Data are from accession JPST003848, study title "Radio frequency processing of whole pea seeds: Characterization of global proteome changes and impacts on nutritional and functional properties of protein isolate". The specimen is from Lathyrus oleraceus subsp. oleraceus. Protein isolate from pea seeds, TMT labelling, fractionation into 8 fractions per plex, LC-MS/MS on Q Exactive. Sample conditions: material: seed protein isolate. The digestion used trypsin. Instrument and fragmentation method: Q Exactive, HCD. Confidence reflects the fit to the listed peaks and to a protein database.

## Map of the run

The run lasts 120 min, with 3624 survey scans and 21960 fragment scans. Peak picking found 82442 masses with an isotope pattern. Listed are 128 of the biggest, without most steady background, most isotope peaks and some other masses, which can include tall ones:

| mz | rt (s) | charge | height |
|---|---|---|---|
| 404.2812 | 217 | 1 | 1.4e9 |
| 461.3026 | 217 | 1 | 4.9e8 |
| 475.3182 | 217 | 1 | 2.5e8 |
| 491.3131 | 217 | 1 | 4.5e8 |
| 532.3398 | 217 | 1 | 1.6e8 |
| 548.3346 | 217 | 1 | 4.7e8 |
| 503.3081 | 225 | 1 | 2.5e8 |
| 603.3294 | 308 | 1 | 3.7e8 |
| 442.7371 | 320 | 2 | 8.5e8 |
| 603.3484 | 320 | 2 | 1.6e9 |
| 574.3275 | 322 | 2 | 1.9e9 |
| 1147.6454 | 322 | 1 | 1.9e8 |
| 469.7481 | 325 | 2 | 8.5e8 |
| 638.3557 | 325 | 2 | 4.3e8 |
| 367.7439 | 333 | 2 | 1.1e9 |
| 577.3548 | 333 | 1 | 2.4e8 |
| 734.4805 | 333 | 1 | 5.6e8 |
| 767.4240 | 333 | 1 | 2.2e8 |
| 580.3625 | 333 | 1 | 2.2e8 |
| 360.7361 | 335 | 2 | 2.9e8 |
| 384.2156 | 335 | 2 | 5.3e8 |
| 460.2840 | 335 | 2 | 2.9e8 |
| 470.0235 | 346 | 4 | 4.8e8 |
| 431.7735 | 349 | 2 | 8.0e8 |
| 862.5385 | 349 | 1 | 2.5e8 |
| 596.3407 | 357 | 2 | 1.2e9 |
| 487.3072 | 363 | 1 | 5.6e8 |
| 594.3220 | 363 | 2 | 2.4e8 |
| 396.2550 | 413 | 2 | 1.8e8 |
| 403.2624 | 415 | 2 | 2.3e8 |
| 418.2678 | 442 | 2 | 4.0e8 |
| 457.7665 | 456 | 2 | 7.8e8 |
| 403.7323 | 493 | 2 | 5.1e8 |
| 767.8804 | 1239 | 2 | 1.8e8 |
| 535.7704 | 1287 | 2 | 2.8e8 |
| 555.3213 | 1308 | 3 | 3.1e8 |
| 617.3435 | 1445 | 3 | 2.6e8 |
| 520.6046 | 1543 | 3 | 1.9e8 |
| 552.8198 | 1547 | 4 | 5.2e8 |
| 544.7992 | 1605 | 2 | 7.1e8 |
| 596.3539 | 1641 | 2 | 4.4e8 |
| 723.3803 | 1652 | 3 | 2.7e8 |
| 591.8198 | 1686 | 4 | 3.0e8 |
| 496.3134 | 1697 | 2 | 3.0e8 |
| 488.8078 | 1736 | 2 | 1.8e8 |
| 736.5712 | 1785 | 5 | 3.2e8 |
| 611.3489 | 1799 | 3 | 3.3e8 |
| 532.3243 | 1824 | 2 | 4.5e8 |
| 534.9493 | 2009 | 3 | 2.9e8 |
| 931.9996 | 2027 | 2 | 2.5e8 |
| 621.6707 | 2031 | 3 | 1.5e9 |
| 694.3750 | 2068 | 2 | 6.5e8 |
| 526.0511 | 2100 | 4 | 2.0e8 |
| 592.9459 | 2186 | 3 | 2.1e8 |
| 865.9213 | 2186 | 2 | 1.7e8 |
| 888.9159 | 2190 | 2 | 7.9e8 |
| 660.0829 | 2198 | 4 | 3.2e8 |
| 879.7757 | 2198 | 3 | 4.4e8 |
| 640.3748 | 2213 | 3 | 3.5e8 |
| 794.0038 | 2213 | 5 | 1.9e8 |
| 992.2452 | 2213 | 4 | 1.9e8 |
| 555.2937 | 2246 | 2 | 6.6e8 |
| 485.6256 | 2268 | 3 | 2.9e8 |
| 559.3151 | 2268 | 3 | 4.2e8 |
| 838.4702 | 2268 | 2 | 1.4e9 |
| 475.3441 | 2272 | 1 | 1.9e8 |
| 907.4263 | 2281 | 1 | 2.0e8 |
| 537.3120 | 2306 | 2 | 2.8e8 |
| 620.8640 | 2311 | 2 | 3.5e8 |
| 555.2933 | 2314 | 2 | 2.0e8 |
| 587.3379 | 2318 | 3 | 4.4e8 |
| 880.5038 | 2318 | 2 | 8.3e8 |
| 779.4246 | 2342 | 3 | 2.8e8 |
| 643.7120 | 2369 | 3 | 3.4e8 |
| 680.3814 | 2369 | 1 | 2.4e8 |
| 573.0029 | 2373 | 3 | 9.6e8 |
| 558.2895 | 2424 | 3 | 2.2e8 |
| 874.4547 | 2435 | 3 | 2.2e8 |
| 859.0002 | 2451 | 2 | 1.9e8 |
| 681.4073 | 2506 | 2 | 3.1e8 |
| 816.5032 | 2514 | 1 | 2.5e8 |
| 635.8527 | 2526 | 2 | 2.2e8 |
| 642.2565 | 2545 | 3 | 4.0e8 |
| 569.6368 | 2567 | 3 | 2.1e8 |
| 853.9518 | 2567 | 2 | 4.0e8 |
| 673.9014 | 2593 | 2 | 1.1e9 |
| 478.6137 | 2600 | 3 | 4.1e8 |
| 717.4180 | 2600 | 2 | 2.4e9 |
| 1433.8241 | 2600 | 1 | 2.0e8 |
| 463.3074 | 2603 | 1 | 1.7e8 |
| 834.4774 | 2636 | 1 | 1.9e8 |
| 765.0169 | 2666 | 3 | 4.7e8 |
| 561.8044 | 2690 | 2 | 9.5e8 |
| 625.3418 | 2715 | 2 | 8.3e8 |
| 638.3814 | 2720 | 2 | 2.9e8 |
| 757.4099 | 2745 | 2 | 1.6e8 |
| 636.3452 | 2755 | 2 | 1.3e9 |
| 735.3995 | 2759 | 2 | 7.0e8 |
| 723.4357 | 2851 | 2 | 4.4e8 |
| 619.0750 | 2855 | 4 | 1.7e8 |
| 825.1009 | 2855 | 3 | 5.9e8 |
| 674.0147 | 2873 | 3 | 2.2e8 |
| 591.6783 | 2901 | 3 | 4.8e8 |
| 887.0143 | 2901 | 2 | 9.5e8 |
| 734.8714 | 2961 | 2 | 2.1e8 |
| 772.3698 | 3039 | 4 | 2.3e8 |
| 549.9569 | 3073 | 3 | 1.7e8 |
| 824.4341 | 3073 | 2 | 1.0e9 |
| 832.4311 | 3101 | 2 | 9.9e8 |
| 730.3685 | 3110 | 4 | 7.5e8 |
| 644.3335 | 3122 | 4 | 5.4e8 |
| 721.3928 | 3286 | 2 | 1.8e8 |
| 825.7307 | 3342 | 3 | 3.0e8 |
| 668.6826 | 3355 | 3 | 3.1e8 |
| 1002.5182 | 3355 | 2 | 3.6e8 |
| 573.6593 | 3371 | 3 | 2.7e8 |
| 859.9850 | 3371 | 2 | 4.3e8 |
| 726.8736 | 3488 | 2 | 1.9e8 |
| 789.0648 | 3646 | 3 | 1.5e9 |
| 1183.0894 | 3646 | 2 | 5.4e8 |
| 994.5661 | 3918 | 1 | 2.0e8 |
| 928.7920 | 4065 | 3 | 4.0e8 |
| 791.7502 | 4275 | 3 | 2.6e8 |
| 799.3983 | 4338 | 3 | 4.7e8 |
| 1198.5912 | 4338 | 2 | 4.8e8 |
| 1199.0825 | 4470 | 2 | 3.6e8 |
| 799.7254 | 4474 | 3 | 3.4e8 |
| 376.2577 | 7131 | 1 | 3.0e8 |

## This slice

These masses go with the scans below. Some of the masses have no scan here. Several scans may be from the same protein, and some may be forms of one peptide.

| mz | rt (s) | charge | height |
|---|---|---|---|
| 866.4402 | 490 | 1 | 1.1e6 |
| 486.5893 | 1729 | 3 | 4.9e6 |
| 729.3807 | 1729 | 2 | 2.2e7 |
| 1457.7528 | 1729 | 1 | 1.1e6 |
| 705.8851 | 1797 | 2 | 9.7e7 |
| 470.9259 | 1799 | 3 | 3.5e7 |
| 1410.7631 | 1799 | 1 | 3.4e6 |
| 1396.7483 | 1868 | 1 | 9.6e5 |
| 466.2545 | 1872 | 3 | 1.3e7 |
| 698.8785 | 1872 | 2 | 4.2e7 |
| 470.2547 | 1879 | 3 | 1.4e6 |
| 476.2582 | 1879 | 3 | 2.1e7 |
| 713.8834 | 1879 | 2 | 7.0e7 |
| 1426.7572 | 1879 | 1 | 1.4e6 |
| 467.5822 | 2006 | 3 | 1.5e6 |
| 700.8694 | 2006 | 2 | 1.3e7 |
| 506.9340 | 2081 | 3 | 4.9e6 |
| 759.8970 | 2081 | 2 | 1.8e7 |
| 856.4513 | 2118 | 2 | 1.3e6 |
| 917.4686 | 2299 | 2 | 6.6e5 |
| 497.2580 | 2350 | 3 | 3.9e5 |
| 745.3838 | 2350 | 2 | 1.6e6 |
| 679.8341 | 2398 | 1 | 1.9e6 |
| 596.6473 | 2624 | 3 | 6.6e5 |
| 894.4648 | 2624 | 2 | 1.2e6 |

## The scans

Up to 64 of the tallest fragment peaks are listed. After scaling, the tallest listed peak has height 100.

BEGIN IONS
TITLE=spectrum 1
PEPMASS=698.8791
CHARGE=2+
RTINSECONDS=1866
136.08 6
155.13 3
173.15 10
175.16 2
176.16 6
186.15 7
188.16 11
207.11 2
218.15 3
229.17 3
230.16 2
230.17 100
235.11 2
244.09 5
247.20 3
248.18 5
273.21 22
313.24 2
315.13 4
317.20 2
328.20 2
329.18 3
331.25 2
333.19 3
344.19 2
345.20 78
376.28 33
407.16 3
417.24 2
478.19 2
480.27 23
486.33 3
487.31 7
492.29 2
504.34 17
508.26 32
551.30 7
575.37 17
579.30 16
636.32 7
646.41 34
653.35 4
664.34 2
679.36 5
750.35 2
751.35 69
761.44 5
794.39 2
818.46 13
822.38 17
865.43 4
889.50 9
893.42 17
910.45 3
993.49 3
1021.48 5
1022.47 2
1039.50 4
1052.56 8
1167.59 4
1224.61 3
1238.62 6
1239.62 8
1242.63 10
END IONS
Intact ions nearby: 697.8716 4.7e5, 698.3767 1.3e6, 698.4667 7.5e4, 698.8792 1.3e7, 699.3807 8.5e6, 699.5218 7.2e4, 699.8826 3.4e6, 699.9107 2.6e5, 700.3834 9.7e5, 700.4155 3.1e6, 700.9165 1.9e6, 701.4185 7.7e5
Fragment annotation:
376.28	y1 +K(tmt)
504.34	y2 +Q
575.37	y3 +A
646.41	y4 +A
761.44	y5 +D
818.46	y6 +G
889.50	y7 +A
1052.56	y8 +Y
345.20	b1 +(tmt)-D
508.26	b2 +Y
579.30	b3 +A
636.32	b4 +G
751.35	b5 +D
822.38	b6 +A
893.42	b7 +A
1021.48	b8 +Q
486.33	y2-H2O
487.31	y2-NH3
317.20	a1
480.27	a2
551.30	a3
794.39	a6
865.43	a7
993.49	a8
207.11	internal YA-CO
235.11	internal YA
244.09	internal AGD
315.13	internal AGDA
407.16	internal YAGD
136.08	imm(Y)
230.17	tag ion
Peptide call: (tmt)-DYAGDAAQK(tmt)
Certainty: near certain
Source protein: Uncharacterized protein (KIW84_040763, A0A9D5AKI1)

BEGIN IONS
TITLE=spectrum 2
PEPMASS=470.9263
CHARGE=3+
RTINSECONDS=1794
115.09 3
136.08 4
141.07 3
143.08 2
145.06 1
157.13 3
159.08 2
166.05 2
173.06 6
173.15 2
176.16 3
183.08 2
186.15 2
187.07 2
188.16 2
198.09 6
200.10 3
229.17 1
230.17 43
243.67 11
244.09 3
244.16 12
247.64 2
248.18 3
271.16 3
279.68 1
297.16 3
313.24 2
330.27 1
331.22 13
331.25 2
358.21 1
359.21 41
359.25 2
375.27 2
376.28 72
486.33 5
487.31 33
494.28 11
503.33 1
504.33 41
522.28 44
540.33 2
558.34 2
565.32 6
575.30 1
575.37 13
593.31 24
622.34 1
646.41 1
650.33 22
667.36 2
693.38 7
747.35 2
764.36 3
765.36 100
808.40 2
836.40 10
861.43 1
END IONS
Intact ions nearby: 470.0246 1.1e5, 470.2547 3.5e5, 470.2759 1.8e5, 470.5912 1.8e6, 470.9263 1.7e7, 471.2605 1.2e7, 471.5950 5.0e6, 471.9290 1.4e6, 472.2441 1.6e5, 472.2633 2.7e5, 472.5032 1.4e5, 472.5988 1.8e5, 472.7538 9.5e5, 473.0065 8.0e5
Fragment annotation:
376.28	y1 +K(tmt)
504.33	y2 +Q
575.37	y3 +A
646.41	y4 +A
359.21	b1 +(tmt)-E
522.28	b2 +Y
593.31	b3 +A
650.33	b4 +G
765.36	b5 +D
836.40	b6 +A
359.25	y1-NH3
486.33	y2-H2O
487.31	y2-NH3
244.16	y2-NH3++
558.34	y3-NH3
279.68	y3-NH3++
575.30	b3-H2O
747.35	b5-H2O
331.22	a1
494.28	a2
565.32	a3
622.34	a4
808.40	a6
115.09	internal AA-CO
143.08	internal AA
145.06	internal GD-CO
159.08	internal DA-CO
173.06	internal GD
187.07	internal DA
200.10	internal AQ
244.09	internal AGD
136.08	imm(Y)
230.17	tag ion
Peptide call: (tmt)-EYAGDAAQK(tmt)
Certainty: near certain
Source protein: Uncharacterized protein (KIW84_040763, A0A9D5AKI1)

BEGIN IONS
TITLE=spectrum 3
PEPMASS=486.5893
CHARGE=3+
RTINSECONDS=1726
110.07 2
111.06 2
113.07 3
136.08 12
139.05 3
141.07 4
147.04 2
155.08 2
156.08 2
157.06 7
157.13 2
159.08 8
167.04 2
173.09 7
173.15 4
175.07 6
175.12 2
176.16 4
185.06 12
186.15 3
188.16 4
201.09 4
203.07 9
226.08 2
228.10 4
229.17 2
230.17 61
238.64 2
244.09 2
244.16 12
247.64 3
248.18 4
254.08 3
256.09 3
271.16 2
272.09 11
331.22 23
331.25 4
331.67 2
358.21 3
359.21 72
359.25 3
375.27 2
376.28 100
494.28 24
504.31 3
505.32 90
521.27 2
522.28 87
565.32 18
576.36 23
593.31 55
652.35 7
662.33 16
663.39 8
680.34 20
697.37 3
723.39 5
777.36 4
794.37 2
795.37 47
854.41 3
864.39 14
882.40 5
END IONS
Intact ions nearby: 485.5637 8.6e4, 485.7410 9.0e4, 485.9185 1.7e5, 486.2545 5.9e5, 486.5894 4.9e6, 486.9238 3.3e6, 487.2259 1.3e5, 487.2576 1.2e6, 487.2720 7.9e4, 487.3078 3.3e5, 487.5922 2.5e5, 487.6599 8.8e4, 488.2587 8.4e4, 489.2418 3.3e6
Fragment annotation:
376.28	y1 +K(tmt)
505.32	y2 +E
576.36	y3 +A
663.39	y4 +S
359.21	b1 +(tmt)-E
522.28	b2 +Y
593.31	b3 +A
680.34	b4 +S
795.37	b5 +D
882.40	b6 +S
359.25	y1-NH3
244.16	y2-H2O++
662.33	b4-H2O
777.36	b5-H2O
864.39	b6-H2O
331.22	a1
494.28	a2
565.32	a3
652.35	a4
854.41	a6
141.07	internal AS-H2O
159.08	internal AS
173.09	internal AE-CO
175.07	internal SD-CO
185.06	internal SD-H2O
201.09	internal AE
203.07	internal SD
136.08	imm(Y)
230.17	tag ion
Peptide call: (tmt)-EYASDSAEK(tmt)
Certainty: near certain
Source protein: Uncharacterized protein (KIW84_040763, A0A9D5AKI1)

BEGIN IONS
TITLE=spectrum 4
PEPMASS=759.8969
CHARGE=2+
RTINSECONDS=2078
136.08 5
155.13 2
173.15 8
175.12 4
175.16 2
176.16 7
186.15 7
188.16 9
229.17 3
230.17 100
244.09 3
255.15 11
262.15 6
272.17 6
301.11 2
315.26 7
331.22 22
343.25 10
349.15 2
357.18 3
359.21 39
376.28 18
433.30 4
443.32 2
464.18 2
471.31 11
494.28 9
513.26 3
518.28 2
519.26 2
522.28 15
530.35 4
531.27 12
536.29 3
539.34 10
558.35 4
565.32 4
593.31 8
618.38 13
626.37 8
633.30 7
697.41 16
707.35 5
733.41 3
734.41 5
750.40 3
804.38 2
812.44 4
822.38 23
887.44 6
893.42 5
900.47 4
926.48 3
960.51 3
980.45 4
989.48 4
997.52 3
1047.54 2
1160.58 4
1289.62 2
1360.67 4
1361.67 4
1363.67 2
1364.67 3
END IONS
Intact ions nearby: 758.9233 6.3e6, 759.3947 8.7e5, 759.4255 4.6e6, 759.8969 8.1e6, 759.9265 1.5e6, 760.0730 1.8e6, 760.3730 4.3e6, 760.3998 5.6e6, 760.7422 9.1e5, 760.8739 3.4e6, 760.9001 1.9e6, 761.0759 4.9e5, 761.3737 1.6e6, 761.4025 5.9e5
Fragment annotation:
376.28	y1 +K(tmt)
539.34	y2 +Y
626.37	y3 +S
697.41	y4 +A
812.44	y5 +D
926.48	y6 +N
997.52	y7 +A
1160.58	y8 +Y
359.21	b1 +(tmt)-E
522.28	b2 +Y
593.31	b3 +A
707.35	b4 +N
822.38	b5 +D
893.42	b6 +A
980.45	b7 +S
804.38	b5-H2O
331.22	a1
494.28	a2
565.32	a3
301.11	internal AND
349.15	internal YAN
464.18	internal YAND
136.08	imm(Y)
230.17	tag ion
Peptide call: (tmt)-EYANDASYK(tmt)
Certainty: near certain
Source protein: Uncharacterized protein (KIW84_040763, A0A9D5AKI1)

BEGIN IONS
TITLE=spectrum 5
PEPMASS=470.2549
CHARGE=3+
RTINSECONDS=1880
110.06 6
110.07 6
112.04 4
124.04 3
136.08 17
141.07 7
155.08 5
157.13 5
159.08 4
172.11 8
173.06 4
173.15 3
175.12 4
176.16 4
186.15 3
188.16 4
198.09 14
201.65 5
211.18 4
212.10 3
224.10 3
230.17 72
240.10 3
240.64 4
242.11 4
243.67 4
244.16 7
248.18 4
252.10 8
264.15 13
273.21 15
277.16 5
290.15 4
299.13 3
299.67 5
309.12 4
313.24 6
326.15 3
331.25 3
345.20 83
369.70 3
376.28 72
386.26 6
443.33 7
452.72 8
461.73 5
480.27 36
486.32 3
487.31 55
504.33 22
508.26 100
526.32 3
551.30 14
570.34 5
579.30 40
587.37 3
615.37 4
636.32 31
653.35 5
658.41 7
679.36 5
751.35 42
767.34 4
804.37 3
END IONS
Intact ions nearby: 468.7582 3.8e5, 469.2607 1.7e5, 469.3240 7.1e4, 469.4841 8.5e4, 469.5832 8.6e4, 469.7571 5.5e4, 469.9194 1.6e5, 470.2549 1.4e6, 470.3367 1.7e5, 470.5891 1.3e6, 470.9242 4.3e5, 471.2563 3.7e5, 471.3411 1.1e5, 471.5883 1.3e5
Fragment annotation:
376.28	y1 +K(tmt)
504.33	y2 +Q
587.37	y3 +T(-h2o)
658.41	y4 +A
345.20	b1 +(tmt)-D
508.26	b2 +Y
579.30	b3 +A
636.32	b4 +G
751.35	b5 +D
486.32	y2-H2O
487.31	y2-NH3
244.16	y2-NH3++
570.34	y3-NH3
804.37	b6-H2O
480.27	a2
551.30	a3
155.08	internal AT(-h2o)
173.06	internal GD
212.10	internal T(-h2o)Q
136.08	imm(Y)
230.17	tag ion
Peptide call: (tmt)-DYAGDAT(-h2o)QK(tmt)
Certainty: very likely
Source protein: Uncharacterized protein (KIW84_040763, A0A9D5AKI1)

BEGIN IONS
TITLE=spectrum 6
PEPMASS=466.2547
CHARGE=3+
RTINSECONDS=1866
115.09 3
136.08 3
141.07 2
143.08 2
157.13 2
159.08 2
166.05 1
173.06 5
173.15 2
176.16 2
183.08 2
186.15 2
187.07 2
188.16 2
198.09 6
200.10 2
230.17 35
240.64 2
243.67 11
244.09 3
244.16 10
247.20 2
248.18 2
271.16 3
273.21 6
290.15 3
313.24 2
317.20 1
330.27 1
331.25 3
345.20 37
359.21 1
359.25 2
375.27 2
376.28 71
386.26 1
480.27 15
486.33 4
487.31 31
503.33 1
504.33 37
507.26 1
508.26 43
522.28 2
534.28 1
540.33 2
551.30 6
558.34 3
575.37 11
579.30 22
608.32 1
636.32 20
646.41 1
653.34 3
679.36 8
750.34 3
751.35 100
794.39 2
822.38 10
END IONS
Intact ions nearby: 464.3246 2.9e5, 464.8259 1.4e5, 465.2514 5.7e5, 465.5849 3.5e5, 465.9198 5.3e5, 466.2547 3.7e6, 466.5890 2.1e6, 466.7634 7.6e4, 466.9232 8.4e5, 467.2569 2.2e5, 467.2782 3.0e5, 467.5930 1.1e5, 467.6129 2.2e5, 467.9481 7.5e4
Same neutral mass as scan 1, in a different charge state and at about the same time. The peaks in common include that scan's b3, b4, b5, b6, y1, y2, y3 and y4.
Fragment annotation:
376.28	y1 +K(tmt)
504.33	y2 +Q
575.37	y3 +A
646.41	y4 +A
345.20	b1 +(tmt)-D
508.26	b2 +Y
579.30	b3 +A
636.32	b4 +G
751.35	b5 +D
822.38	b6 +A
359.25	y1-NH3
486.33	y2-H2O
487.31	y2-NH3
244.16	y2-NH3++
558.34	y3-NH3
317.20	a1
480.27	a2
551.30	a3
608.32	a4
794.39	a6
115.09	internal AA-CO
143.08	internal AA
159.08	internal DA-CO
173.06	internal GD
187.07	internal DA
200.10	internal AQ
244.09	internal AGD
136.08	imm(Y)
230.17	tag ion
Peptide call: (tmt)-DYAGDAAQK(tmt)
Certainty: near certain
Source protein: Uncharacterized protein (KIW84_040763, A0A9D5AKI1)

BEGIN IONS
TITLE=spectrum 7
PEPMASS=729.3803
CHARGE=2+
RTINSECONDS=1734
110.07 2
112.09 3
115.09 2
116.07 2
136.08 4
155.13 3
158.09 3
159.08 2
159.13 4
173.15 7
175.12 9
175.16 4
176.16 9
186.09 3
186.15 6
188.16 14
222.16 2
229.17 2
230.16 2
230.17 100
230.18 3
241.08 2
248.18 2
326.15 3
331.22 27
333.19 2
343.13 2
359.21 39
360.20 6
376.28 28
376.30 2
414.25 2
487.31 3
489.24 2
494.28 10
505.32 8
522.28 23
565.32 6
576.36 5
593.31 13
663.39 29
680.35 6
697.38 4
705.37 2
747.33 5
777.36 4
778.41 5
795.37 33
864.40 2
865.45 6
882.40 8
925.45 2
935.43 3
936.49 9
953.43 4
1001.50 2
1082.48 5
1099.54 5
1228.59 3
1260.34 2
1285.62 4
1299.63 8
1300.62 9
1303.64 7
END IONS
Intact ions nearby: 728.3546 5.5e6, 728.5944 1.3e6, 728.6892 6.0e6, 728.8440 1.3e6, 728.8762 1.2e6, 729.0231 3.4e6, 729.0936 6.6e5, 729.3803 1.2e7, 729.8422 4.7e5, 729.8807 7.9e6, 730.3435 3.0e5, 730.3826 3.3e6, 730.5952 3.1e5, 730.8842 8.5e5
Same neutral mass as scan 3, in a different charge state and at about the same time. The peaks in common include that scan's b3, b4, b5, b6, y1, y2, y3 and y4.
Fragment annotation:
376.28	y1 +K(tmt)
505.32	y2 +E
576.36	y3 +A
663.39	y4 +S
778.41	y5 +D
865.45	y6 +S
936.49	y7 +A
1099.54	y8 +Y
359.21	b1 +(tmt)-E
522.28	b2 +Y
593.31	b3 +A
680.35	b4 +S
795.37	b5 +D
882.40	b6 +S
953.43	b7 +A
1082.48	b8 +E
487.31	y2-H2O
777.36	b5-H2O
864.40	b6-H2O
935.43	b7-H2O
331.22	a1
494.28	a2
565.32	a3
925.45	a7
159.08	internal AS
136.08	imm(Y)
230.17	tag ion
Peptide call: (tmt)-EYASDSAEK(tmt)
Certainty: near certain
Source protein: Uncharacterized protein (KIW84_040763, A0A9D5AKI1)

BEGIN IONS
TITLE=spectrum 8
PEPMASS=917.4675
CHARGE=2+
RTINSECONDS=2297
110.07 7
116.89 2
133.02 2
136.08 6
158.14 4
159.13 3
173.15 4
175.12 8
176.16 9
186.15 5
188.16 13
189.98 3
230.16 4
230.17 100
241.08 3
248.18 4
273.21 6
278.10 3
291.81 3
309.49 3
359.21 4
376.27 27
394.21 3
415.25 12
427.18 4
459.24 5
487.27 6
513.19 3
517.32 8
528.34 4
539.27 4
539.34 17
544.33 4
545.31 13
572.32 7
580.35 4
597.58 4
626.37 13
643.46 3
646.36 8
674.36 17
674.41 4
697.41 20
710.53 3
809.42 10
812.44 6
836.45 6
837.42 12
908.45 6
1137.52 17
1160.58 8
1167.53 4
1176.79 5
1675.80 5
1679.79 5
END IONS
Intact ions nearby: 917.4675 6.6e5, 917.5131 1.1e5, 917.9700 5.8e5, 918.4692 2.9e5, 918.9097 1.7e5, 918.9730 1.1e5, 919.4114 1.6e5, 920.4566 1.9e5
Relative to scan 4, the neutral mass is about 315.14 Da heavier. The peaks in common include that scan's y1, y2, y3, y4, y5 and y8. Shifted by that mass: that scan's b1 to 674.36 (b3 here), b2 to 837.42 (b4 here), b3 to 908.45 (b5 here), b5 to 1137.52 (b7 here).
Fragment annotation:
376.27	y1 +K(tmt)
539.34	y2 +Y
626.37	y3 +S
697.41	y4 +A
812.44	y5 +D
1160.58	y8 +YAN
545.31	b2 +(tmt)-SK(succ)
674.36	b3 +E
837.42	b4 +Y
908.45	b5 +A
1137.52	b7 +ND
517.32	a2
646.36	a3
809.42	a4
136.08	imm(Y)
230.17	tag ion
Peptide call: (tmt)-SK(succ)EYANDASYK(tmt)
Certainty: very likely
Source protein: Uncharacterized protein (KIW84_040763, A0A9D5AKI1)

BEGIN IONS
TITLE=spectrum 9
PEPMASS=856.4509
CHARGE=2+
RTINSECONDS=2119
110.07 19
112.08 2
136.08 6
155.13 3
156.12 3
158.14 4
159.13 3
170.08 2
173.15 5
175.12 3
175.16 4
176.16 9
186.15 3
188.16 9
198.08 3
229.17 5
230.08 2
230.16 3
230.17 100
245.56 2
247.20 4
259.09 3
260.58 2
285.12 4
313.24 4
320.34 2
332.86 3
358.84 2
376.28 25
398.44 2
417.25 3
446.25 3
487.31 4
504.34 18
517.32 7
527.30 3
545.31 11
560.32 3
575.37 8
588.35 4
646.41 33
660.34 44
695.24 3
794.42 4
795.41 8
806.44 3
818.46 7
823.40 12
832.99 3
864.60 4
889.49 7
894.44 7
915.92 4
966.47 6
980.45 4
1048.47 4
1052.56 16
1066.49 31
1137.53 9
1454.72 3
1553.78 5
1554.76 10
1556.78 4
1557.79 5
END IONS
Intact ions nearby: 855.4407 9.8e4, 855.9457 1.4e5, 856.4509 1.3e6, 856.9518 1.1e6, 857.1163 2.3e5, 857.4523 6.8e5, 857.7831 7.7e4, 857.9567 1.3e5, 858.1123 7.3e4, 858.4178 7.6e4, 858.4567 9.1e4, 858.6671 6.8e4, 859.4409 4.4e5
Compared with scan 1, this peptide measures about 315.14 Da heavier. Shared peaks include that scan's y1, y2, y3, y4, y6, y7 and y8. Moved by the same mass: that scan's b1 to 660.34 (b3 here), b2 to 823.40 (b4 here), b3 to 894.44 (b5 here), b5 to 1066.49 (b7 here), b6 to 1137.53 (b8 here).
Fragment annotation:
376.28	y1 +K(tmt)
504.34	y2 +Q
575.37	y3 +A
646.41	y4 +A
818.46	y6 +GD
889.49	y7 +A
1052.56	y8 +Y
545.31	b2 +(tmt)-SK(succ)
660.34	b3 +D
823.40	b4 +Y
894.44	b5 +A
1066.49	b7 +GD
1137.53	b8 +A
487.31	y2-NH3
527.30	b2-H2O
1048.47	b7-H2O
517.32	a2
795.41	a4
136.08	imm(Y)
230.17	tag ion
Peptide call: (tmt)-SK(succ)DYAGDAAQK(tmt)
Certainty: very likely
Source protein: Uncharacterized protein (KIW84_040763, A0A9D5AKI1)

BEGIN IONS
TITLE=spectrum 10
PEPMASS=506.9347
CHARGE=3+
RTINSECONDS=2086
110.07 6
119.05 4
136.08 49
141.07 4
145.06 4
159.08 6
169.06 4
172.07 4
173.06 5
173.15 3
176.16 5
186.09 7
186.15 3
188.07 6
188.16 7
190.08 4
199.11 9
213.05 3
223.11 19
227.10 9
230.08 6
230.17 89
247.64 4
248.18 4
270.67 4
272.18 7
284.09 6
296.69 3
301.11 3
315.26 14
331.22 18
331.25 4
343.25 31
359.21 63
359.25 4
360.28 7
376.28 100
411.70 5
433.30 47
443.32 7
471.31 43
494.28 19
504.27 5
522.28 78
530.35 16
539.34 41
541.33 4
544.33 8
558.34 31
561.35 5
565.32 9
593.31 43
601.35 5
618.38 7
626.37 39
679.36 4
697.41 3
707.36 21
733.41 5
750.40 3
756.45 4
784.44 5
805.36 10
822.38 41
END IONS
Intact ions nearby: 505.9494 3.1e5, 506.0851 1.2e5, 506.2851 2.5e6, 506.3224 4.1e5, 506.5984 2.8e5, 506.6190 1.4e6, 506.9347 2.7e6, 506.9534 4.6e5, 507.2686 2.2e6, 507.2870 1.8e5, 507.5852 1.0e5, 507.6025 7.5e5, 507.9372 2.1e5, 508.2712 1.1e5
The same neutral mass as scan 4, at another charge and at about the same time. Shared peaks include that scan's b2, b3, b4, b5, y1, y2, y3 and y4.
Fragment annotation:
376.28	y1 +K(tmt)
539.34	y2 +Y
626.37	y3 +S
697.41	y4 +A
359.21	b1 +(tmt)-E
522.28	b2 +Y
593.31	b3 +A
707.36	b4 +N
822.38	b5 +D
359.25	y1-NH3
504.27	b2-H2O
805.36	b5-NH3
331.22	a1
494.28	a2
565.32	a3
141.07	internal AS-H2O
159.08	internal AS
186.09	internal AN
230.08	internal ND
301.11	internal AND
136.08	imm(Y)
230.17	tag ion
Peptide call: (tmt)-EYANDASYK(tmt)
Certainty: near certain
Source protein: Uncharacterized protein (KIW84_040763, A0A9D5AKI1)
Apparently also in the isolation window: (tmt)-LQSPEDGQGK(tmt) [z=3] - y2 433.30, b2 471.31, b3 558.34, y3 561.35, y4 618.38, y5 733.41, b5 784.44

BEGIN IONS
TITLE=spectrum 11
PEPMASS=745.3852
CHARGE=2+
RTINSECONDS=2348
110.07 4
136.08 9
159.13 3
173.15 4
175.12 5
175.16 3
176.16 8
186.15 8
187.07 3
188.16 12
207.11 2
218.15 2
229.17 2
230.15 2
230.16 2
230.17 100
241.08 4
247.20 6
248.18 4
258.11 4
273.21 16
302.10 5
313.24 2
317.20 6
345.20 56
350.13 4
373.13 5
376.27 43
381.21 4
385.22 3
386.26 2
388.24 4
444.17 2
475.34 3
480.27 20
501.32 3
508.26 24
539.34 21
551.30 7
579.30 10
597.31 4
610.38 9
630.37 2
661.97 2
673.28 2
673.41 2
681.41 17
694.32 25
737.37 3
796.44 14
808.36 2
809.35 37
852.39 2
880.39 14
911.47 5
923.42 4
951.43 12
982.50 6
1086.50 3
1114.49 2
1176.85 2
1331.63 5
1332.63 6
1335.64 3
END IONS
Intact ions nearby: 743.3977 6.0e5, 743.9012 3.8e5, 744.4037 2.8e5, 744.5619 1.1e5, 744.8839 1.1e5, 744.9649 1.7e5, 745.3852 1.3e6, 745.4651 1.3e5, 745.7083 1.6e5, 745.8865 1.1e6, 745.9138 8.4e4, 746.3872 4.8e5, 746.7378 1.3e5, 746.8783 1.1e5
Fragment annotation:
376.27	y1 +K(tmt)
539.34	y2 +Y
610.38	y3 +A
681.41	y4 +A
796.44	y5 +D
911.47	y6 +N(deam)
982.50	y7 +A
345.20	b1 +(tmt)-D
508.26	b2 +Y
579.30	b3 +A
694.32	b4 +N(deam)
809.35	b5 +D
880.39	b6 +A
951.43	b7 +A
1114.49	b8 +Y
317.20	a1
480.27	a2
551.30	a3
852.39	a6
923.42	a7
1086.50	a8
187.07	internal AN(deam)
258.11	internal DAA
302.10	internal AN(deam)D
350.13	internal YAN(deam)
373.13	internal AN(deam)DA
136.08	imm(Y)
230.17	tag ion
Peptide call: (tmt)-DYAN(deam)DAAYK(tmt)
Certainty: near certain
Source protein: Uncharacterized protein (KIW84_040763, A0A9D5AKI1)

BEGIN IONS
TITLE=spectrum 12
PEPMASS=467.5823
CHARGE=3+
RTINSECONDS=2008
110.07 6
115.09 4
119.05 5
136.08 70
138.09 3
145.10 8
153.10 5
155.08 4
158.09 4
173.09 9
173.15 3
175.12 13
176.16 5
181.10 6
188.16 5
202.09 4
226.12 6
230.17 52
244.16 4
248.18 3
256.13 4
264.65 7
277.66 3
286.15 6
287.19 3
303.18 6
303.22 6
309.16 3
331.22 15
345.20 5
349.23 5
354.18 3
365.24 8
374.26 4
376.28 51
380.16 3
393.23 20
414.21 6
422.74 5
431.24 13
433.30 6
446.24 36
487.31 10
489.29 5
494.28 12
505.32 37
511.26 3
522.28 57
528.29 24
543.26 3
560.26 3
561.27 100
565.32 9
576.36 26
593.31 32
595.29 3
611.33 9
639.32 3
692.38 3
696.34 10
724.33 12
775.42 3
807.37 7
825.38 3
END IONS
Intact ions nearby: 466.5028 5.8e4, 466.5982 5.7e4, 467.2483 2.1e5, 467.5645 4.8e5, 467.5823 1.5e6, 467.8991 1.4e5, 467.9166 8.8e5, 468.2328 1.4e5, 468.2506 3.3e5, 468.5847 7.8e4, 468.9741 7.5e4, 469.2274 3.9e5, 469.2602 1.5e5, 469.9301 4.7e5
Fragment annotation:
376.28	y1 +K(tmt)
505.32	y2 +E
576.36	y3 +A
331.22	b1 +(tmt)-T
446.24	b2 +N(deam)
561.27	b3 +D
724.33	b4 +Y
825.38	b5 +T
487.31	y2-H2O
244.16	y2-H2O++
543.26	b3-H2O
807.37	b5-H2O
303.22	a1
696.34	a4
145.10	internal TA-CO
155.08	internal TA-H2O
173.09	internal TA
136.08	imm(Y)
230.17	tag ion
Peptide call: (tmt)-TN(deam)DYTAEK(tmt)
Certainty: near certain
Source protein: Uncharacterized protein (KIW84_040763, A0A9D5AKI1)

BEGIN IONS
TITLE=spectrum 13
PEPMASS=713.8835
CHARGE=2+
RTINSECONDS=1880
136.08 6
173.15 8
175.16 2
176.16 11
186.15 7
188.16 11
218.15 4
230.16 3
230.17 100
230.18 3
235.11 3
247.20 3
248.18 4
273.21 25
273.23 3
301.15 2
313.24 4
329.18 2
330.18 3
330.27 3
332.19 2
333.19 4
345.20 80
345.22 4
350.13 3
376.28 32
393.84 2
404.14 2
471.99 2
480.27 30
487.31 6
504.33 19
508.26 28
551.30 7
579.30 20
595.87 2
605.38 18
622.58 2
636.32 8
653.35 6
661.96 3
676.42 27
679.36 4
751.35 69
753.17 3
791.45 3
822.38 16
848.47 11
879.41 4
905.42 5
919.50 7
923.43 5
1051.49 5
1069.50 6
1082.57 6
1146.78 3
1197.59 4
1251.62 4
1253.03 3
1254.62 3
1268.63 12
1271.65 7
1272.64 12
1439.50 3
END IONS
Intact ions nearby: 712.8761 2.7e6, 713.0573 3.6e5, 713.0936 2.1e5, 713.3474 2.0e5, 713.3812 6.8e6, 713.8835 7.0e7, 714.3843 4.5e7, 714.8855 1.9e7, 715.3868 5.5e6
Against scan 5, the neutral mass is about 18.01 Da heavier. Recurring here: scan 5's b1, b2, b3, b4, b5, y1 and y2. Moved by the same mass: scan 5's y3 to 605.38, y4 to 676.42.
Fragment annotation:
376.28	y1 +K(tmt)
504.33	y2 +Q
605.38	y3 +T
676.42	y4 +A
791.45	y5 +D
848.47	y6 +G
919.50	y7 +A
1082.57	y8 +Y
345.20	b1 +(tmt)-D
508.26	b2 +Y
579.30	b3 +A
636.32	b4 +G
751.35	b5 +D
822.38	b6 +A
923.43	b7 +T
1051.49	b8 +Q
487.31	y2-NH3
905.42	b7-H2O
480.27	a2
551.30	a3
235.11	internal YA
301.15	internal ATQ
136.08	imm(Y)
230.17	tag ion
Peptide call: (tmt)-DYAGDATQK(tmt)
Certainty: near certain
Source protein: Uncharacterized protein (KIW84_040763, A0A9D5AKI1)

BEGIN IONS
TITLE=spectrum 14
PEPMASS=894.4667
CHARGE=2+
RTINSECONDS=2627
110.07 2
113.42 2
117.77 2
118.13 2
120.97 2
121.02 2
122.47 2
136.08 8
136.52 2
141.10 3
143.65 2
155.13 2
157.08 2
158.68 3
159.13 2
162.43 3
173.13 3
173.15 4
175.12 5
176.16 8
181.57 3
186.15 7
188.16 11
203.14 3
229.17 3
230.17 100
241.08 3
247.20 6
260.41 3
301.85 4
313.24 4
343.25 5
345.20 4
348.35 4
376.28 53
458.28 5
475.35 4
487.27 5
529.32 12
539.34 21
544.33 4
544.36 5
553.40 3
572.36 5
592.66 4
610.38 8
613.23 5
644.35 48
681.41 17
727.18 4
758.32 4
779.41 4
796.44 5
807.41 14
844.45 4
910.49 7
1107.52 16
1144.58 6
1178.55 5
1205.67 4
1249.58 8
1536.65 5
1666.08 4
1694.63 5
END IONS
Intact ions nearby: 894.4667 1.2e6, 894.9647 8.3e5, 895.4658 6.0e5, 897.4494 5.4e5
Against scan 11, this peptide measures about 298.16 Da heavier. The peaks in common include scan 11's y1, y2, y3, y4 and y5. Moved by the same mass: that scan's b5 to 1107.52 (b7 here), b6 to 1178.55 (b8 here), b7 to 1249.58 (b9 here).
Fragment annotation:
376.28	y1 +K(tmt)
539.34	y2 +Y
610.38	y3 +A
681.41	y4 +A
796.44	y5 +D
910.49	y6 +N
1144.58	y8 +YA
529.32	b2 +(tmt)-AK(succ)
644.35	b3 +D
807.41	b4 +Y
1107.52	b7 +AND
1178.55	b8 +A
1249.58	b9 +A
779.41	y5-NH3
136.08	imm(Y)
230.17	tag ion
Peptide call: (tmt)-AK(succ)DYANDAAYK(tmt)
Certainty: very likely
Source protein: Uncharacterized protein (KIW84_040763, A0A9D5AKI1)

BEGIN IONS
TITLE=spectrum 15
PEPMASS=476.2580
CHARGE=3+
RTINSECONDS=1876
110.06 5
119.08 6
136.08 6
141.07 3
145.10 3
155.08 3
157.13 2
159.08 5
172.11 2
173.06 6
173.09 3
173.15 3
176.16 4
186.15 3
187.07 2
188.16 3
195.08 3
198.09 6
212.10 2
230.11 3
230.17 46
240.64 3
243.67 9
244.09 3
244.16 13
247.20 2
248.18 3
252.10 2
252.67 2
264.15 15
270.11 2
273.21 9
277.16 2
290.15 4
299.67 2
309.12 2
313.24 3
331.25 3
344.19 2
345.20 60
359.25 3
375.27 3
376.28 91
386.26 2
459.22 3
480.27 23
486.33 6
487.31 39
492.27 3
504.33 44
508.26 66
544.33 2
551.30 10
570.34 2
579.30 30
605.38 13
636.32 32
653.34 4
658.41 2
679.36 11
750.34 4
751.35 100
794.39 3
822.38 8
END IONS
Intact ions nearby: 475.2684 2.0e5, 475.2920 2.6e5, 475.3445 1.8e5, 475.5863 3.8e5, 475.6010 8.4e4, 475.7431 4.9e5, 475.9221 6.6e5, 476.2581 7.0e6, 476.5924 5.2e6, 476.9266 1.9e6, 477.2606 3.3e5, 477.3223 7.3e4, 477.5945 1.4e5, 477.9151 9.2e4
Same neutral mass as scan 13, at another charge and at about the same time. Shared peaks include scan 13's b2, b3, b4, b5, b6, y1, y2 and y3.
Fragment annotation:
376.28	y1 +K(tmt)
504.33	y2 +Q
252.67	y2++
605.38	y3 +T
345.20	b1 +(tmt)-D
508.26	b2 +Y
579.30	b3 +A
636.32	b4 +G
751.35	b5 +D
822.38	b6 +A
359.25	y1-NH3
486.33	y2-H2O
487.31	y2-NH3
244.16	y2-NH3++
658.41	y4-H2O
480.27	a2
551.30	a3
794.39	a6
145.10	internal AT-CO
155.08	internal AT-H2O
159.08	internal DA-CO
173.06	internal GD
173.09	internal AT
187.07	internal DA
212.10	internal TQ-H2O
230.11	internal TQ
244.09	internal AGD
136.08	imm(Y)
230.17	tag ion
Peptide call: (tmt)-DYAGDATQK(tmt)
Certainty: near certain
Source protein: Uncharacterized protein (KIW84_040763, A0A9D5AKI1)

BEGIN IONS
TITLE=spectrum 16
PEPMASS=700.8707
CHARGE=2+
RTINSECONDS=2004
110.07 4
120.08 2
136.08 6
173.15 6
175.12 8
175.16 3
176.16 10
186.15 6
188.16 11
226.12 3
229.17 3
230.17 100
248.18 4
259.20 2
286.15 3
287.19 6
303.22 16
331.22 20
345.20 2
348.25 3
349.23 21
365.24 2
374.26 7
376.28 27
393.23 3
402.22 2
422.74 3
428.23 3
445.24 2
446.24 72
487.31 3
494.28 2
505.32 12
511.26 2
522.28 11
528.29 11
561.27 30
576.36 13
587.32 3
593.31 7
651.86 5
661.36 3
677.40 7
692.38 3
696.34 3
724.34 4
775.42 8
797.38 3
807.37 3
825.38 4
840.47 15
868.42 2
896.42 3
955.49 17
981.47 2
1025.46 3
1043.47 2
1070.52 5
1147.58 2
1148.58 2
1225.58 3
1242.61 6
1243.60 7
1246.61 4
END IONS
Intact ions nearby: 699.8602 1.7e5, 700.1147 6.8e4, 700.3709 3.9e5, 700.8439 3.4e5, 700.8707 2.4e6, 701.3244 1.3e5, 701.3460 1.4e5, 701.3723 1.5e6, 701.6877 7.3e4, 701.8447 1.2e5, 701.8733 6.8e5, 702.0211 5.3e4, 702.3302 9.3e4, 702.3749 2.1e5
Same neutral mass as scan 12, in a different charge state and at about the same time. The peaks in common include scan 12's b1, b2, b3, b4, b5, y1, y2 and y3.
Fragment annotation:
376.28	y1 +K(tmt)
505.32	y2 +E
576.36	y3 +A
677.40	y4 +T
840.47	y5 +Y
955.49	y6 +D
1070.52	y7 +N(deam)
331.22	b1 +(tmt)-T
446.24	b2 +N(deam)
561.27	b3 +D
724.34	b4 +Y
825.38	b5 +T
896.42	b6 +A
1025.46	b7 +E
487.31	y2-H2O
428.23	b2-H2O
807.37	b5-H2O
303.22	a1
696.34	a4
797.38	a5
868.42	a6
136.08	imm(Y)
230.17	tag ion
Peptide call: (tmt)-TN(deam)DYTAEK(tmt)
Certainty: near certain
Source protein: Uncharacterized protein (KIW84_040763, A0A9D5AKI1)

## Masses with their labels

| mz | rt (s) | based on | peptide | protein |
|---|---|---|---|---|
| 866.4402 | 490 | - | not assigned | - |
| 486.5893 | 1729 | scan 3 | (tmt)-EYASDSAEK(tmt) | Uncharacterized protein (A0A9D5AKI1) |
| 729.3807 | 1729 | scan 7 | (tmt)-EYASDSAEK(tmt) | Uncharacterized protein (A0A9D5AKI1) |
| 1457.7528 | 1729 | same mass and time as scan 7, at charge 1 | (tmt)-EYASDSAEK(tmt) | Uncharacterized protein (A0A9D5AKI1) |
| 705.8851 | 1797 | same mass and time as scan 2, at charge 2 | (tmt)-EYAGDAAQK(tmt) | Uncharacterized protein (A0A9D5AKI1) |
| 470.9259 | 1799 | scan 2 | (tmt)-EYAGDAAQK(tmt) | Uncharacterized protein (A0A9D5AKI1) |
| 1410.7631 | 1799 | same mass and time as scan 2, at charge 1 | (tmt)-EYAGDAAQK(tmt) | Uncharacterized protein (A0A9D5AKI1) |
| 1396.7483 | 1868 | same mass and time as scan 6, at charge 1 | (tmt)-DYAGDAAQK(tmt) | Uncharacterized protein (A0A9D5AKI1) |
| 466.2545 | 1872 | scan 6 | (tmt)-DYAGDAAQK(tmt) | Uncharacterized protein (A0A9D5AKI1) |
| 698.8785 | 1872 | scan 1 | (tmt)-DYAGDAAQK(tmt) | Uncharacterized protein (A0A9D5AKI1) |
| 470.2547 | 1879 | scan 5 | (tmt)-DYAGDAT(-h2o)QK(tmt) | Uncharacterized protein (A0A9D5AKI1) |
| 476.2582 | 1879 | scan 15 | (tmt)-DYAGDATQK(tmt) | Uncharacterized protein (A0A9D5AKI1) |
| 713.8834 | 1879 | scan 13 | (tmt)-DYAGDATQK(tmt) | Uncharacterized protein (A0A9D5AKI1) |
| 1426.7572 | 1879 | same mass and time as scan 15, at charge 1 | (tmt)-DYAGDATQK(tmt) | Uncharacterized protein (A0A9D5AKI1) |
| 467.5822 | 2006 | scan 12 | (tmt)-TN(deam)DYTAEK(tmt) | Uncharacterized protein (A0A9D5AKI1) |
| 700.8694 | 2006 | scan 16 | (tmt)-TN(deam)DYTAEK(tmt) | Uncharacterized protein (A0A9D5AKI1) |
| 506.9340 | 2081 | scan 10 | (tmt)-EYANDASYK(tmt) | Uncharacterized protein (A0A9D5AKI1) |
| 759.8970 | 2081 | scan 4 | (tmt)-EYANDASYK(tmt) | Uncharacterized protein (A0A9D5AKI1) |
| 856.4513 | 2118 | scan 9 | (tmt)-SK(succ)DYAGDAAQK(tmt) | Uncharacterized protein (A0A9D5AKI1) |
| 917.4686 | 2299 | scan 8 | (tmt)-SK(succ)EYANDASYK(tmt) | Uncharacterized protein (A0A9D5AKI1) |
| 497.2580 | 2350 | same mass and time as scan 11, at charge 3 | (tmt)-DYAN(deam)DAAYK(tmt) | Uncharacterized protein (A0A9D5AKI1) |
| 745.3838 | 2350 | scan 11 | (tmt)-DYAN(deam)DAAYK(tmt) | Uncharacterized protein (A0A9D5AKI1) |
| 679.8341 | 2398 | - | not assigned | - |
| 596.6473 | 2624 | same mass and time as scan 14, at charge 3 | (tmt)-AK(succ)DYANDAAYK(tmt) | Uncharacterized protein (A0A9D5AKI1) |
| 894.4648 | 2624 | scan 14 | (tmt)-AK(succ)DYANDAAYK(tmt) | Uncharacterized protein (A0A9D5AKI1) |

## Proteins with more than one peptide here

- Scans 1, 2, 3, 4, 5, 6, 7, 8, 9, 10, 11, 12, 13, 14, 15 and 16: 10 peptides of Uncharacterized protein (KIW84_040763, A0A9D5AKI1). These scans cover residues 293-300, 303-311, 321-329, 332-340 and 359-391 of its 460 residues.